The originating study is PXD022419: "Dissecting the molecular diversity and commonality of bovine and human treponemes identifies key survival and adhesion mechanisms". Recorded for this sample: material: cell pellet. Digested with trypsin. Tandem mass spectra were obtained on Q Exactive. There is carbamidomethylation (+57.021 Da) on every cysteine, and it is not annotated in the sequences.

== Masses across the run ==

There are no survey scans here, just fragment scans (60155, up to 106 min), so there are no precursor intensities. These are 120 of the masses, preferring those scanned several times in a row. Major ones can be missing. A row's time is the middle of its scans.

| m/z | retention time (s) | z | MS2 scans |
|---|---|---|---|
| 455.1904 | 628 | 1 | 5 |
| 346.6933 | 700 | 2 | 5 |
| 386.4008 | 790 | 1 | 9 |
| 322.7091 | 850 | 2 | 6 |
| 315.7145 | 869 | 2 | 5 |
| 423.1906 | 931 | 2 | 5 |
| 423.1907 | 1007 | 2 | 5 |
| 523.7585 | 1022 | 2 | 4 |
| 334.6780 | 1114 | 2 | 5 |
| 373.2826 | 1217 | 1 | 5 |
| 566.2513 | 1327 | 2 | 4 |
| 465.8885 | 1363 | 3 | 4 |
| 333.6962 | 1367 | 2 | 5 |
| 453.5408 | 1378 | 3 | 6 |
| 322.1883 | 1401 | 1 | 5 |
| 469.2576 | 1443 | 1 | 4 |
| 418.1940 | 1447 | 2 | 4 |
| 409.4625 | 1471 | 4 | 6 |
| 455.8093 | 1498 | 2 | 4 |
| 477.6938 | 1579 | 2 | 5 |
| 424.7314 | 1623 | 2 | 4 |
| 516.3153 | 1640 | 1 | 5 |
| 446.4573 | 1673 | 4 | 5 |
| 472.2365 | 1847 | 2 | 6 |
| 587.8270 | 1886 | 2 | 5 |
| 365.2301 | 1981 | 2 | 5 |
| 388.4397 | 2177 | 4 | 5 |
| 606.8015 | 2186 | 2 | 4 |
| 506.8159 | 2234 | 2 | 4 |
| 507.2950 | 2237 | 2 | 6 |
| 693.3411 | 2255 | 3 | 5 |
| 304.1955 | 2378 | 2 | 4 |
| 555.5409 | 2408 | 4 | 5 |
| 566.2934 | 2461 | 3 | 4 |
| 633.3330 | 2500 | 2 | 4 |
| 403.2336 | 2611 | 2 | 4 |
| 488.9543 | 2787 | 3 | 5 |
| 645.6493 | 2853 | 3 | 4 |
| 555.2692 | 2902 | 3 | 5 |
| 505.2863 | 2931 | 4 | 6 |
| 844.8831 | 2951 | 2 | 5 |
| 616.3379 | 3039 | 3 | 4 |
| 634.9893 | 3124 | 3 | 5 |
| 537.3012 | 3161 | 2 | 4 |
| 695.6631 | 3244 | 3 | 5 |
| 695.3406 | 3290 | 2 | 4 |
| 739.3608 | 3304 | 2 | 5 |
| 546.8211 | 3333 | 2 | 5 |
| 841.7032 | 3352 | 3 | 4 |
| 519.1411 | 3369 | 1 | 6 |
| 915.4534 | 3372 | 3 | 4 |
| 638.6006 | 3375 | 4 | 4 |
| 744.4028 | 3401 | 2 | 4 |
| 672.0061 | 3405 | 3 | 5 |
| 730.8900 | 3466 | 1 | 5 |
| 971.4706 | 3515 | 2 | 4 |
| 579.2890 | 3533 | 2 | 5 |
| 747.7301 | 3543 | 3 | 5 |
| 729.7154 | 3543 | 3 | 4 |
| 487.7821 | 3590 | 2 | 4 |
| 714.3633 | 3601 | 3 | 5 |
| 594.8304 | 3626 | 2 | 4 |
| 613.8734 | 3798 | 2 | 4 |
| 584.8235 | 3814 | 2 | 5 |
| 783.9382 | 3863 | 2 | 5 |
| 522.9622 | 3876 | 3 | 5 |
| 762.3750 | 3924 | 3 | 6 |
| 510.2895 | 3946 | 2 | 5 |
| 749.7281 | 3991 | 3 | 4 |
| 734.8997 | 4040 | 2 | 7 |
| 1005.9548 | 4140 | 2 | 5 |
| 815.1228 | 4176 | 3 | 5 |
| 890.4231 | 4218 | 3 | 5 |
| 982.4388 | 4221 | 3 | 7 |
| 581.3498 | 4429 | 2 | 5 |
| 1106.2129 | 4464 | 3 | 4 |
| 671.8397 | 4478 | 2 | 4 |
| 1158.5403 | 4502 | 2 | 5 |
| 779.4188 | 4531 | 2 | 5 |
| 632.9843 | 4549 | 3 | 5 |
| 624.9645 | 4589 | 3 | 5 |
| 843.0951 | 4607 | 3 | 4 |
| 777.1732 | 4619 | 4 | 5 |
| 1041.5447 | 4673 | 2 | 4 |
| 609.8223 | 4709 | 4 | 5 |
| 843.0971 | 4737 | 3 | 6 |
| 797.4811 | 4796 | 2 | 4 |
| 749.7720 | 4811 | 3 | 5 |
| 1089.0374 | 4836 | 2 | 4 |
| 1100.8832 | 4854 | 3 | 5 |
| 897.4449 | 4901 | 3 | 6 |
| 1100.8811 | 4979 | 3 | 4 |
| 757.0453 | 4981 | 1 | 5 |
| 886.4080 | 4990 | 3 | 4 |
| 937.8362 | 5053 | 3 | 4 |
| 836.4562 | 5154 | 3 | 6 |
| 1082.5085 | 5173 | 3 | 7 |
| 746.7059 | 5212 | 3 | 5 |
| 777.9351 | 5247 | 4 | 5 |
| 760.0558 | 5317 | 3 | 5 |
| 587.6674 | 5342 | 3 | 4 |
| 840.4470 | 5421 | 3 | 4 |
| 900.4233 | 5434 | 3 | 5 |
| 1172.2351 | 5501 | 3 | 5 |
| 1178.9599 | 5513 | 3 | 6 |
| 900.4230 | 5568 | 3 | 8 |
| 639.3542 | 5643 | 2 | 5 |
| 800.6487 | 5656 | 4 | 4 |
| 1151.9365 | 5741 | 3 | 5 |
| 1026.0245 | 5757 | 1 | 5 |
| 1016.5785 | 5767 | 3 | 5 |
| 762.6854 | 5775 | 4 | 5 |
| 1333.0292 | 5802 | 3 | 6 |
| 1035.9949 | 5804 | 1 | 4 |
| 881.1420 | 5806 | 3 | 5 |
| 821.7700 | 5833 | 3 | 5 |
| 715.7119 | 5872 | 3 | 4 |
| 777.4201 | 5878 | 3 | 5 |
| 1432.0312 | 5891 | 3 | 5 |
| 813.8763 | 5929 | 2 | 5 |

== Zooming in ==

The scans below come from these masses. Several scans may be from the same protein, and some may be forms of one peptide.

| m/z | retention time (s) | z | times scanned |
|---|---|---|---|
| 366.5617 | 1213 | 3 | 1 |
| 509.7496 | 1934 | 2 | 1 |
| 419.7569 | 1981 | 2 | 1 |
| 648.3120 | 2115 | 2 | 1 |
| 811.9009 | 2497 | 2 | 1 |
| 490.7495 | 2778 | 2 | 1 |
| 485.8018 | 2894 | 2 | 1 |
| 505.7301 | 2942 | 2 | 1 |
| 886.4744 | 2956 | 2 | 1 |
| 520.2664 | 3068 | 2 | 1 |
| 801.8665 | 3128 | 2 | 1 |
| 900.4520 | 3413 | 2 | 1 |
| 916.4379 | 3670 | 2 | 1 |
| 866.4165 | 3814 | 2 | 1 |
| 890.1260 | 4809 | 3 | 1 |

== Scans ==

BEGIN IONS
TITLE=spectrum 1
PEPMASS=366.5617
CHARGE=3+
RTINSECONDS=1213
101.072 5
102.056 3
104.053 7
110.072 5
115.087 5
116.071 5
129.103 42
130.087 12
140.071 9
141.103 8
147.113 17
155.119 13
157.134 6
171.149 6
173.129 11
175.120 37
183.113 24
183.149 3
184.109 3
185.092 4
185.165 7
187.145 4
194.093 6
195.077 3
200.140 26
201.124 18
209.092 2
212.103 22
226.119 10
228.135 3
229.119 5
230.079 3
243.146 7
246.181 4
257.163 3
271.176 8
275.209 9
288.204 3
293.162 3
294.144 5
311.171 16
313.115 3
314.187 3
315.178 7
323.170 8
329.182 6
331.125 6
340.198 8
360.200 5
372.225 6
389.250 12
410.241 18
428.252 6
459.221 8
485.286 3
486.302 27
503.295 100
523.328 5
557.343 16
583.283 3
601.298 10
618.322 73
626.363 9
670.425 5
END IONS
Ions assigned: 147.113 y1 +K, 275.209 y2 +K, 389.250 y3 +N, 486.302 y4 +P, 557.343 y5 +A, 670.425 y6 +I, 329.182 b3 +QTV, 428.252 b4 +V, 129.103 y1-H2O, 130.087 y1-NH3, 372.225 y3-NH3, 212.103 b2-H2O, 311.171 b3-H2O, 410.241 b4-H2O, 523.328 b5-H2O, 101.072 a1, 340.198 internal PNK
First choice: QTVVIAPNKK
Certainty: confident, 99%

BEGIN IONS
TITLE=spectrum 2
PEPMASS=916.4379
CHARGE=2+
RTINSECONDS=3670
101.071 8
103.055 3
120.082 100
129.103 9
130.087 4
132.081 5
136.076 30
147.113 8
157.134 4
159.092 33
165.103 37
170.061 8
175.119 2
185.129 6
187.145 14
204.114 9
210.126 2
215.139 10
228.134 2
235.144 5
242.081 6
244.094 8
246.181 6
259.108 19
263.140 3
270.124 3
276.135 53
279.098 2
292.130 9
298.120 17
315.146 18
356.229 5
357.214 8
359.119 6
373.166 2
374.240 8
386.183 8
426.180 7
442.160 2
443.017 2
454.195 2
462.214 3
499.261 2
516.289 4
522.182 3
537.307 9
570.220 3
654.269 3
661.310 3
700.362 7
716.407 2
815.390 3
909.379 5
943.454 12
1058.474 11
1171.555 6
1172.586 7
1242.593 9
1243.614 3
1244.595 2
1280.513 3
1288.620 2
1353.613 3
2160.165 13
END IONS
Ions assigned: 147.113 y1 +K, 246.181 y2 +V, 374.240 y3 +Q, 537.307 y4 +Y, 700.362 y5 +Y, 815.390 y6 +D, 943.454 y8 +GA, 1058.474 y9 +D, 1171.555 y10 +I, 1242.593 y11 +A, 276.135 b2 +FQ, 462.214 b3 +W, 661.310 b5 +QA, 129.103 y1-H2O, 130.087 y1-NH3, 356.229 y3-H2O, 357.214 y3-NH3, 1353.613 y12-NH3, 259.108 b2-NH3, 157.134 internal AI-CO, 185.129 internal AI, 228.134 internal QV, 244.094 internal DGA, 279.098 internal DY, 292.130 internal YQ, 315.146 internal QW, 359.119 internal DGAD, 386.183 internal WQA, 442.160 internal DYY, 570.220 internal DYYQ, 101.071 imm(Q), 120.082 imm(F), 136.076 imm(Y), 159.092 imm(W)
First choice: FQWQAIDGADYYQVK
Certainty: confident, 99%

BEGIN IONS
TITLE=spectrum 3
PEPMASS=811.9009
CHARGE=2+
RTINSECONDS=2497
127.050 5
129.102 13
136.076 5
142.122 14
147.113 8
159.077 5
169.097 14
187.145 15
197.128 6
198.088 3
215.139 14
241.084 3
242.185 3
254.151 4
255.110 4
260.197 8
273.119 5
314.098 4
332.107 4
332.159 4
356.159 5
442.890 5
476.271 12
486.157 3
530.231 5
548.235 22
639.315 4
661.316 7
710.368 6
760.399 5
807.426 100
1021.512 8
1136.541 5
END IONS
Ions assigned: 147.113 y1 +K, 260.197 y2 +I, 476.271 y4 +SE, 710.368 y6 +AY, 807.426 y7 +P, 1021.512 y9 +DV, 1136.541 y10 +D, 215.139 b2 +IT, 129.102 y1-H2O, 242.185 y2-H2O, 197.128 b2-H2O, 254.151 b3-H2O, 187.145 a2, 159.077 internal TG, 169.097 internal PA, 255.110 internal TGN-H2O, 273.119 internal TGN, 314.098 internal TDD-H2O, 332.107 internal TDD, 332.159 internal PAY, 548.235 internal PAYSE, 661.316 internal PAYSEI, 136.076 imm(Y)
First choice: ITGNTDDVPAYSEIK
Certainty: confident, 99%

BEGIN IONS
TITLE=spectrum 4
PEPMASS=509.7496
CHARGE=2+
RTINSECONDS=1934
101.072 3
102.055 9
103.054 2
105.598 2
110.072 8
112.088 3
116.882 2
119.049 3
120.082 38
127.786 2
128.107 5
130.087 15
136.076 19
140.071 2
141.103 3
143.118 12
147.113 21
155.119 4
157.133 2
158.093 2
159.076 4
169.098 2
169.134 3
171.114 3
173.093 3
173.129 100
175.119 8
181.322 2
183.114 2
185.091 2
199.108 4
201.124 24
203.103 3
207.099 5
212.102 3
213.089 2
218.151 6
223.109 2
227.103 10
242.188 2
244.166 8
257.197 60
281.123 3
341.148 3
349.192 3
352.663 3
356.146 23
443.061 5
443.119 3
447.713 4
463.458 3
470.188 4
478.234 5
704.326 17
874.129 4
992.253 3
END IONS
Ions assigned: 147.113 y1 +K, 218.151 y2 +A, 349.192 y3 +M, 478.234 y4 +E, 704.326 y6 +PE, 352.663 y6^2, 201.124 b2 +SL, 130.087 y1-NH3, 183.114 b2-H2O, 173.129 a2, 341.148 internal NPE, 356.146 internal PEE, 470.188 internal NPEE, 102.055 imm(E)
First choice: SLNPEEMAK
Certainty: confident, 99%

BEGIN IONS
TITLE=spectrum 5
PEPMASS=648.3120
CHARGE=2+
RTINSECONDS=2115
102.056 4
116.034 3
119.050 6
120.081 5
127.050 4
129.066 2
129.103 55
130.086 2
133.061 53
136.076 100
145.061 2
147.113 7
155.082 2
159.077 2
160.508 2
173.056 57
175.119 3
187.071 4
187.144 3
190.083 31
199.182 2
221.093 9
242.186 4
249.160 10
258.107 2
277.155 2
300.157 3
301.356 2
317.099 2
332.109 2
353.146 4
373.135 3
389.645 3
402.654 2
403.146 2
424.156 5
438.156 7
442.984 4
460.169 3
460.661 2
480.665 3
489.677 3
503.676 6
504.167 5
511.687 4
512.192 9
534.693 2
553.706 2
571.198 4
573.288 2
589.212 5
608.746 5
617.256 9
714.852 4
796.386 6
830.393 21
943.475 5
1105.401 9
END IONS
Ions assigned: 133.061 y1 +N, 190.083 y2 +G, 353.146 y3 +Y, 242.186 b2 +IK, 573.288 b5 +TDD, 830.393 b8 +AGE, 943.475 b9 +L, 116.034 y1-NH3, 173.056 y2-NH3, 129.066 internal AG, 159.077 internal DA-CO, 187.071 internal DA, 221.093 internal YG, 249.160 internal LY-CO, 258.107 internal AGE, 277.155 internal LY, 300.157 internal GEL, 332.109 internal TDD, 373.135 internal DAGE, 403.146 internal TDDA, 102.056 imm(E), 136.076 imm(Y)
First choice: IKTDDAGELYGN
Certainty: confident, 99%

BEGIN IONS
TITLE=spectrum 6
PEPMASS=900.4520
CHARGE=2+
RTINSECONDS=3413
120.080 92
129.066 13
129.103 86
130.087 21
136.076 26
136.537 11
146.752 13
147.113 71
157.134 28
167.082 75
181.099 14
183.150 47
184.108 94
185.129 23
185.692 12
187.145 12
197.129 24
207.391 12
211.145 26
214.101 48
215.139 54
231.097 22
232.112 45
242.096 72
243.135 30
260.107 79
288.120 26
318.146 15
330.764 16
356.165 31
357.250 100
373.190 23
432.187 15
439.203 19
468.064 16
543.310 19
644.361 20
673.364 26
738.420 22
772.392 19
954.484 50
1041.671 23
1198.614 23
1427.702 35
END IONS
Ions assigned: 147.113 y1 +K, 357.250 y3 +PI, 543.310 y5 +GE, 644.361 y6 +T, 954.484 y8 +FY, 1427.702 y13, 260.107 b2 +QM, 373.190 b3 +L, 129.103 y1-H2O, 130.087 y1-NH3, 242.096 b2-H2O, 356.165 b3-NH3, 232.112 a2, 183.150 internal PI-CO, 187.145 internal LT-CO, 197.129 internal LT-H2O, 211.145 internal PI, 215.139 internal LT, 231.097 internal TE, 288.120 internal TEG, 120.080 imm(F), 136.076 imm(Y)
First choice: QMLTEGSVFYTGEPIK
Certainty: fairly confident, 90%

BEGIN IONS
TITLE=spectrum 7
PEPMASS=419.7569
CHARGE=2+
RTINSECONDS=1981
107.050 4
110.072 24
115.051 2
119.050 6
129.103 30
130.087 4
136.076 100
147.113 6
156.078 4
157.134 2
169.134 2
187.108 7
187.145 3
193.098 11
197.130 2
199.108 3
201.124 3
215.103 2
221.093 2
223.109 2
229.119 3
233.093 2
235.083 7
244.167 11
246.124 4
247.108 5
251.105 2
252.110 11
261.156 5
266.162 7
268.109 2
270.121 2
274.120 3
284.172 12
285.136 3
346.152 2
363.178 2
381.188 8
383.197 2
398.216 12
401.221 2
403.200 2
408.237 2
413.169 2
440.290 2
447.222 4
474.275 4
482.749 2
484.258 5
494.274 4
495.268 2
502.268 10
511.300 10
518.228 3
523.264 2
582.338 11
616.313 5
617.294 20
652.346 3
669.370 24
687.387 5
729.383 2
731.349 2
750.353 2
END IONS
Ions assigned: 147.113 y1 +K, 244.167 y2 +P, 440.290 y4 +PV, 229.119 b2 +ID, 129.103 y1-H2O, 130.087 y1-NH3, 201.124 a2
First choice: IDVAPVPK
Certainty: fairly confident, 90%
Likely co-fragmented peptide: QYKVDVGGYSAINHK (4+), giving 284.172 y2, 398.216 y3, 511.300 y4, 582.338 y5, 669.370 y6

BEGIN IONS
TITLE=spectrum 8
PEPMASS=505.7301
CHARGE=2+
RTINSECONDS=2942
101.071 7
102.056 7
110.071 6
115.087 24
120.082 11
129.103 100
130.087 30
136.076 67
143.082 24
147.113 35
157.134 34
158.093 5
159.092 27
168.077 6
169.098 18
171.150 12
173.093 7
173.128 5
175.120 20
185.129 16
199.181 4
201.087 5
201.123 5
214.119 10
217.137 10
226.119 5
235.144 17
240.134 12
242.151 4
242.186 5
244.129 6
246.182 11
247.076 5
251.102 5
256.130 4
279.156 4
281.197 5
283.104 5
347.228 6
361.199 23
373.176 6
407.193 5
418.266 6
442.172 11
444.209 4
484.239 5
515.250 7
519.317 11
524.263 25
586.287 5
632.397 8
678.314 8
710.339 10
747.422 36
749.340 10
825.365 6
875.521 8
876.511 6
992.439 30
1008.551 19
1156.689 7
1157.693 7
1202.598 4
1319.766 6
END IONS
Ions assigned: 175.120 y1 +R, 361.199 y2 +W, 524.263 y3 +Y, 710.339 y4 +W, 825.365 y5 +D, 168.077 b2-H2O, 283.104 b3-H2O, 101.071 a1, 158.093 a2, 136.076 imm(Y), 159.092 imm(W)
First choice: QGDWYWR
Certainty: confident, 99%
Likely co-fragmented peptide: IAAAEKDYPALKDLTATVK (4+), giving 147.113 y1, 185.129 b2, 246.182 y2, 347.228 y3, 418.266 y4, 519.317 y5, 632.397 y6, 747.422 y7, 875.521 y8, 1156.689 y11, 1319.766 y12

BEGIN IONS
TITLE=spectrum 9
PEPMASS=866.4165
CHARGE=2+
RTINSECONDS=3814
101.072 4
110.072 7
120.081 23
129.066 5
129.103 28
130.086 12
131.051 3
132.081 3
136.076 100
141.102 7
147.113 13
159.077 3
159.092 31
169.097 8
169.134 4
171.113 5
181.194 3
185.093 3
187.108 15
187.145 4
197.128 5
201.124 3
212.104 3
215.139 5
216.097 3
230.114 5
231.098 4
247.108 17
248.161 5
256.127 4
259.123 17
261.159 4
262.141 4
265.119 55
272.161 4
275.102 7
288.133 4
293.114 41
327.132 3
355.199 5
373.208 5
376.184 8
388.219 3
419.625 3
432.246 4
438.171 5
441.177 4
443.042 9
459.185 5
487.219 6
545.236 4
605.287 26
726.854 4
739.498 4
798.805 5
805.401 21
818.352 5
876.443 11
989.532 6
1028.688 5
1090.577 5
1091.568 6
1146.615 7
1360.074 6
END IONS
Ions assigned: 147.113 y1 +K, 262.141 y2 +D, 376.184 y3 +N, 605.287 y5 +TQ, 805.401 y7 +SI, 876.443 y8 +A, 989.532 y9 +I, 1090.577 y10 +T, 293.114 b2 +EY, 129.103 y1-H2O, 130.086 y1-NH3, 487.219 y4-NH3, 275.102 b2-H2O, 438.171 b3-H2O, 265.119 a2, 159.077 internal AS, 187.145 internal TI-CO, 197.128 internal TI-H2O, 201.124 internal SI, 212.104 internal TQ-H2O, 215.139 internal TI, 230.114 internal TQ, 272.161 internal IAS, 288.133 internal WT, 327.132 internal YY, 373.208 internal TIAS, 459.185 internal TQND, 101.072 imm(Q), 136.076 imm(Y), 159.092 imm(W)
First choice: EYYWTIASITQNDK
Certainty: confident, 99%

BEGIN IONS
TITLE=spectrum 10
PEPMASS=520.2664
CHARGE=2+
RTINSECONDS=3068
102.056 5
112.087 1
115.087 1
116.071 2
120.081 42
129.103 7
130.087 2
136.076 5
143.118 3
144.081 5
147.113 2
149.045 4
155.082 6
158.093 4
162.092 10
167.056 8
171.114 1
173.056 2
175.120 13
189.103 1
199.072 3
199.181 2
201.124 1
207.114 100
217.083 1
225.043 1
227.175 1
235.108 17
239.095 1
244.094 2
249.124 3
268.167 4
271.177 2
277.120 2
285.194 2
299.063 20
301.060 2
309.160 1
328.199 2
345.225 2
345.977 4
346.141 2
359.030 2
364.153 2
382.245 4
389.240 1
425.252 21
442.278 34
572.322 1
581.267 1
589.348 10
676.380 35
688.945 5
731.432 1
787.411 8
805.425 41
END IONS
Ions assigned: 175.120 y1 +R, 345.225 y3 +GL, 442.278 y4 +P, 589.348 y5 +F, 676.380 y6 +S, 805.425 y7 +E, 235.108 b2 +SF, 364.153 b3 +E, 158.093 y1-NH3, 271.177 y2-NH3, 328.199 y3-NH3, 425.252 y4-NH3, 572.322 y5-NH3, 787.411 y7-H2O, 346.141 b3-H2O, 207.114 a2, 143.118 internal GL-CO, 155.082 internal PG, 171.114 internal GL, 199.072 internal ES-H2O, 217.083 internal ES, 249.124 internal FE-CO, 268.167 internal PGL, 277.120 internal FE, 102.056 imm(E), 112.087 imm(R-NH3), 120.081 imm(F)
First choice: SFESFPGLR
Certainty: confident, 99%

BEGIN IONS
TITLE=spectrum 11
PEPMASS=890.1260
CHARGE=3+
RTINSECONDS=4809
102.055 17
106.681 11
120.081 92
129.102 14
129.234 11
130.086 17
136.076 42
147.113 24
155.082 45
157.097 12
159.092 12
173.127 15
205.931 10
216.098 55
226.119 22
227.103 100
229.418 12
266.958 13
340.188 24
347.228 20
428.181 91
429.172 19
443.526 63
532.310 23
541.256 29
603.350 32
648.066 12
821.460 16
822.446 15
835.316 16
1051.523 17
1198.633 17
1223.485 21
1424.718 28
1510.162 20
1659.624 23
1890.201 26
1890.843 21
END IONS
Ions assigned: 147.113 y1 +K, 347.228 y3 +TV, 532.310 y5 +GQ, 603.350 y6 +A, 821.460 y8 +FA, 1051.523 y10 +TE, 1198.633 y11 +F, 216.098 b2 +NT, 129.102 y1-H2O, 130.086 y1-NH3, 428.181 b4-H2O, 541.256 b5-H2O, 155.082 internal PG, 226.119 internal PGA, 227.103 internal PE, 340.188 internal PEI, 102.055 imm(E), 120.081 imm(F)
First choice: NTETIFPEIISPGAFTEFAAGQTVK
Certainty: fairly confident, 90%

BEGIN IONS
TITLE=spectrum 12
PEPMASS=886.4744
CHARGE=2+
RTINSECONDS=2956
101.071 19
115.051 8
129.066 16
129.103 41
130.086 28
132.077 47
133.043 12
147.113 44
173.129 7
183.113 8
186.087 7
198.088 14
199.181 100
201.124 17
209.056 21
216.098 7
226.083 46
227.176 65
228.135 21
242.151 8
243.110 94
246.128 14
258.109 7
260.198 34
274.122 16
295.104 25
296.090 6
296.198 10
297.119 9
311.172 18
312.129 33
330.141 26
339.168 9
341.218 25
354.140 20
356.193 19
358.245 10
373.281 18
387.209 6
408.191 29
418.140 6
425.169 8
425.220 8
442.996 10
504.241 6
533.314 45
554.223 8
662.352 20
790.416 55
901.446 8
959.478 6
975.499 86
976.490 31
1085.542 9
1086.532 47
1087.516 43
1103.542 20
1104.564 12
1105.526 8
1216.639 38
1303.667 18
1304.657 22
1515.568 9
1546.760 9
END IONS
Ions assigned: 147.113 y1 +K, 260.198 y2 +L, 373.281 y3 +L, 533.314 y4 +C, 662.352 y5 +E, 790.416 y7 +GA, 975.499 y9 +GQ, 1103.542 y10 +Q, 1216.639 y11 +L, 1303.667 y12 +S, 227.176 b2 +IL, 341.218 b3 +N, 129.103 y1-H2O, 130.086 y1-NH3, 901.446 y8-NH3, 1085.542 y10-H2O, 1086.532 y10-NH3, 199.181 a2, 129.066 internal GA, 173.129 internal SL-CO, 183.113 internal SL-H2O, 186.087 internal QG, 198.088 internal QS-H2O, 201.124 internal SL, 216.098 internal QS, 228.135 internal LN, 242.151 internal LQ, 243.110 internal NQ, 246.128 internal CL-CO, 258.109 internal GAE, 274.122 internal CL, 312.129 internal NQS-H2O, 330.141 internal NQS, 356.193 internal LNQ, 387.209 internal CLL, 418.140 internal GAEC, 101.071 imm(Q), 133.043 imm(C(cam))
First choice: ILNQSLQGQGAECLLK
Certainty: confident, 99%

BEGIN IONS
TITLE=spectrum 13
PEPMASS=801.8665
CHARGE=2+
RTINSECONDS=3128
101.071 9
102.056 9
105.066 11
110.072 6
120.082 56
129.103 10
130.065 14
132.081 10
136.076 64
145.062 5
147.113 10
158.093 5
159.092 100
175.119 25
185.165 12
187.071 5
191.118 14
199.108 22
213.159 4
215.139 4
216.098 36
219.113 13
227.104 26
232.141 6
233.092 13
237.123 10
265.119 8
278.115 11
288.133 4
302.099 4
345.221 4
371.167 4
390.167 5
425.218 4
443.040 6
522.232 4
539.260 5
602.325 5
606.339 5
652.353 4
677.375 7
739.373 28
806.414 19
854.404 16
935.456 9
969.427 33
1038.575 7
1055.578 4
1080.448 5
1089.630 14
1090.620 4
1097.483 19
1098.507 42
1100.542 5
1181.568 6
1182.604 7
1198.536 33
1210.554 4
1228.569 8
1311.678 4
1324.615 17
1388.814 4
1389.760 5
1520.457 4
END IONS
Ions assigned: 175.119 y1 +R, 425.218 y3 +SY, 539.260 y4 +N, 652.353 y5 +I, 739.373 y6 +S, 854.404 y7 +D, 969.427 y8 +D, 1097.483 y9 +Q, 1198.536 y10 +T, 219.113 b2 +FA, 158.093 y1-NH3, 522.232 y4-NH3, 1080.448 y9-NH3, 191.118 a2, 288.133 internal WT, 101.071 imm(Q), 120.082 imm(F), 136.076 imm(Y), 159.092 imm(W)
First choice: FAWTQDDSINSYR
Certainty: confident, 99%
Likely co-fragmented peptide: YNPEYEEANFLGR (2+), giving 232.141 y2, 278.115 b2, 606.339 y5, 677.375 y6, 806.414 y7, 935.456 y8, 1324.615 y11

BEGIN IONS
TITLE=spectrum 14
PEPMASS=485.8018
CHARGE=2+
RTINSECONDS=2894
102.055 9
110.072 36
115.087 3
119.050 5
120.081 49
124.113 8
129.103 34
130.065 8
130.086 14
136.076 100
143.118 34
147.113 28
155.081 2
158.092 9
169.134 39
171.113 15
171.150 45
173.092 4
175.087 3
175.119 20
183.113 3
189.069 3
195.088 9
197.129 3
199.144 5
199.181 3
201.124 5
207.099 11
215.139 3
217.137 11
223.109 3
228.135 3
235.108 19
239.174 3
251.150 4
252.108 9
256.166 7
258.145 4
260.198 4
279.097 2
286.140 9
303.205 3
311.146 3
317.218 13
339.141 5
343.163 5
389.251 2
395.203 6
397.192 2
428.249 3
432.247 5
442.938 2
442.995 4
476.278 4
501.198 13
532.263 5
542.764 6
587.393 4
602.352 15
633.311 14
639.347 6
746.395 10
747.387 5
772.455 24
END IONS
Ions assigned: 147.113 y1 +K, 260.198 y2 +I, 317.218 y3 +G, 432.247 y4 +D, 602.352 y6 +GI, 772.455 y8 +GL, 199.144 b2 +VV, 256.166 b3 +G, 129.103 y1-H2O, 130.086 y1-NH3, 171.150 a2, 228.135 internal GLG, 286.140 internal GID, 343.163 internal GIDG
First choice: VVGLGIDGIK
Certainty: confident, 99%

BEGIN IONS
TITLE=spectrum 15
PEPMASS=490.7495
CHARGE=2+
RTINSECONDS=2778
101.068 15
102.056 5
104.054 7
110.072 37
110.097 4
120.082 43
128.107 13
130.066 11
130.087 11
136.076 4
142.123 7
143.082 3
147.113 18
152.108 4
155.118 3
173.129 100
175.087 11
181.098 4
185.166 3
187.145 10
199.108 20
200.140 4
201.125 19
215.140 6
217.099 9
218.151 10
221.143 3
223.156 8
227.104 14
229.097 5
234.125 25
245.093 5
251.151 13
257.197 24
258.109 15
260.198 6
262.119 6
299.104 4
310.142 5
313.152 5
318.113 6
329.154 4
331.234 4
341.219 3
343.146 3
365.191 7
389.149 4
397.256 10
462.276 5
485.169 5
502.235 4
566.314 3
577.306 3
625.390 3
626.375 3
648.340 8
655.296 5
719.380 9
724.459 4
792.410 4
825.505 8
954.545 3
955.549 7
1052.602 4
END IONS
Ions assigned: 147.113 y1 +K, 218.151 y2 +A, 331.234 y3 +L, 462.276 y4 +M, 577.306 y5 +D, 648.340 y6 +A, 719.380 y7 +A, 262.119 b2 +NF, 130.087 y1-NH3, 200.140 y2-H2O, 201.125 y2-NH3, 245.093 b2-NH3, 234.125 a2, 258.109 internal AAD, 318.113 internal ADM, 389.149 internal AADM, 104.054 imm(M), 120.082 imm(F)
First choice: NFAADMLAK
Certainty: confident, 99%

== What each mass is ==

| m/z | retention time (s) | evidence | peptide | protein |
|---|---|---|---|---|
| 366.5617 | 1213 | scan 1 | QTVVIAPNKK | FecR domain-containing protein (A0A0B7GVK9) |
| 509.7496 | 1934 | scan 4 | SLNPEEMAK | Uncharacterized protein (A0A0B7H030) |
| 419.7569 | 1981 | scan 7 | IDVAPVPK | rsxA |
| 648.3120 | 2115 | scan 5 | IKTDDAGELYGN | FecR domain-containing protein (A0A0B7GVK9) |
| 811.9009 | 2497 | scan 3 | ITGNTDDVPAYSEIK | FecR domain-containing protein (A0A0B7GVK9) |
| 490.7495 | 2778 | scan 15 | NFAADMLAK | Uncharacterized protein (A0A0B7H030) |
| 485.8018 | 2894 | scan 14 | VVGLGIDGIK | FecR domain-containing protein (A0A0B7GVK9) |
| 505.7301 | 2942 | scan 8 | QGDWYWR | FecR domain-containing protein (A0A0B7GVK9) |
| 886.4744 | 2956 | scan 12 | ILNQSLQGQGAECLLK | FecR domain-containing protein (A0A0B7GVK9) |
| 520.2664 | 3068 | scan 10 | SFESFPGLR | Uncharacterized protein (A0A0B7H030) |
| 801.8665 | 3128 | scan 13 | FAWTQDDSINSYR | FecR domain-containing protein (A0A0B7GVK9) |
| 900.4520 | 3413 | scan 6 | QMLTEGSVFYTGEPIK | FecR domain-containing protein (A0A0B7GVK9) |
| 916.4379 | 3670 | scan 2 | FQWQAIDGADYYQVK | FecR domain-containing protein (A0A0B7GVK9) |
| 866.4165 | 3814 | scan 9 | EYYWTIASITQNDK | FecR domain-containing protein (A0A0B7GVK9) |
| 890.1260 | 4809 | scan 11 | NTETIFPEIISPGAFTEFAAGQTVK | FecR domain-containing protein (A0A0B7GVK9) |

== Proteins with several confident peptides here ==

- Scans 1, 2, 3, 5, 6, 8, 9, 11, 12, 13 and 14: 11 peptides of FecR domain-containing protein (FUT82_09700, A0A0B7GVK9, Treponema phagedenis). These scans cover residues 193-208, 220-235, 331-343, 405-429, 478-491, 560-569, 572-593, 611-620, 623-637 and 916-927 of its 927 residues.
- Scans 4, 10 and 15: 3 peptides of Uncharacterized protein (FUT82_07650, A0A0B7H030, Treponema phagedenis). These scans cover residues 43-60 and 83-91 of its 210 residues.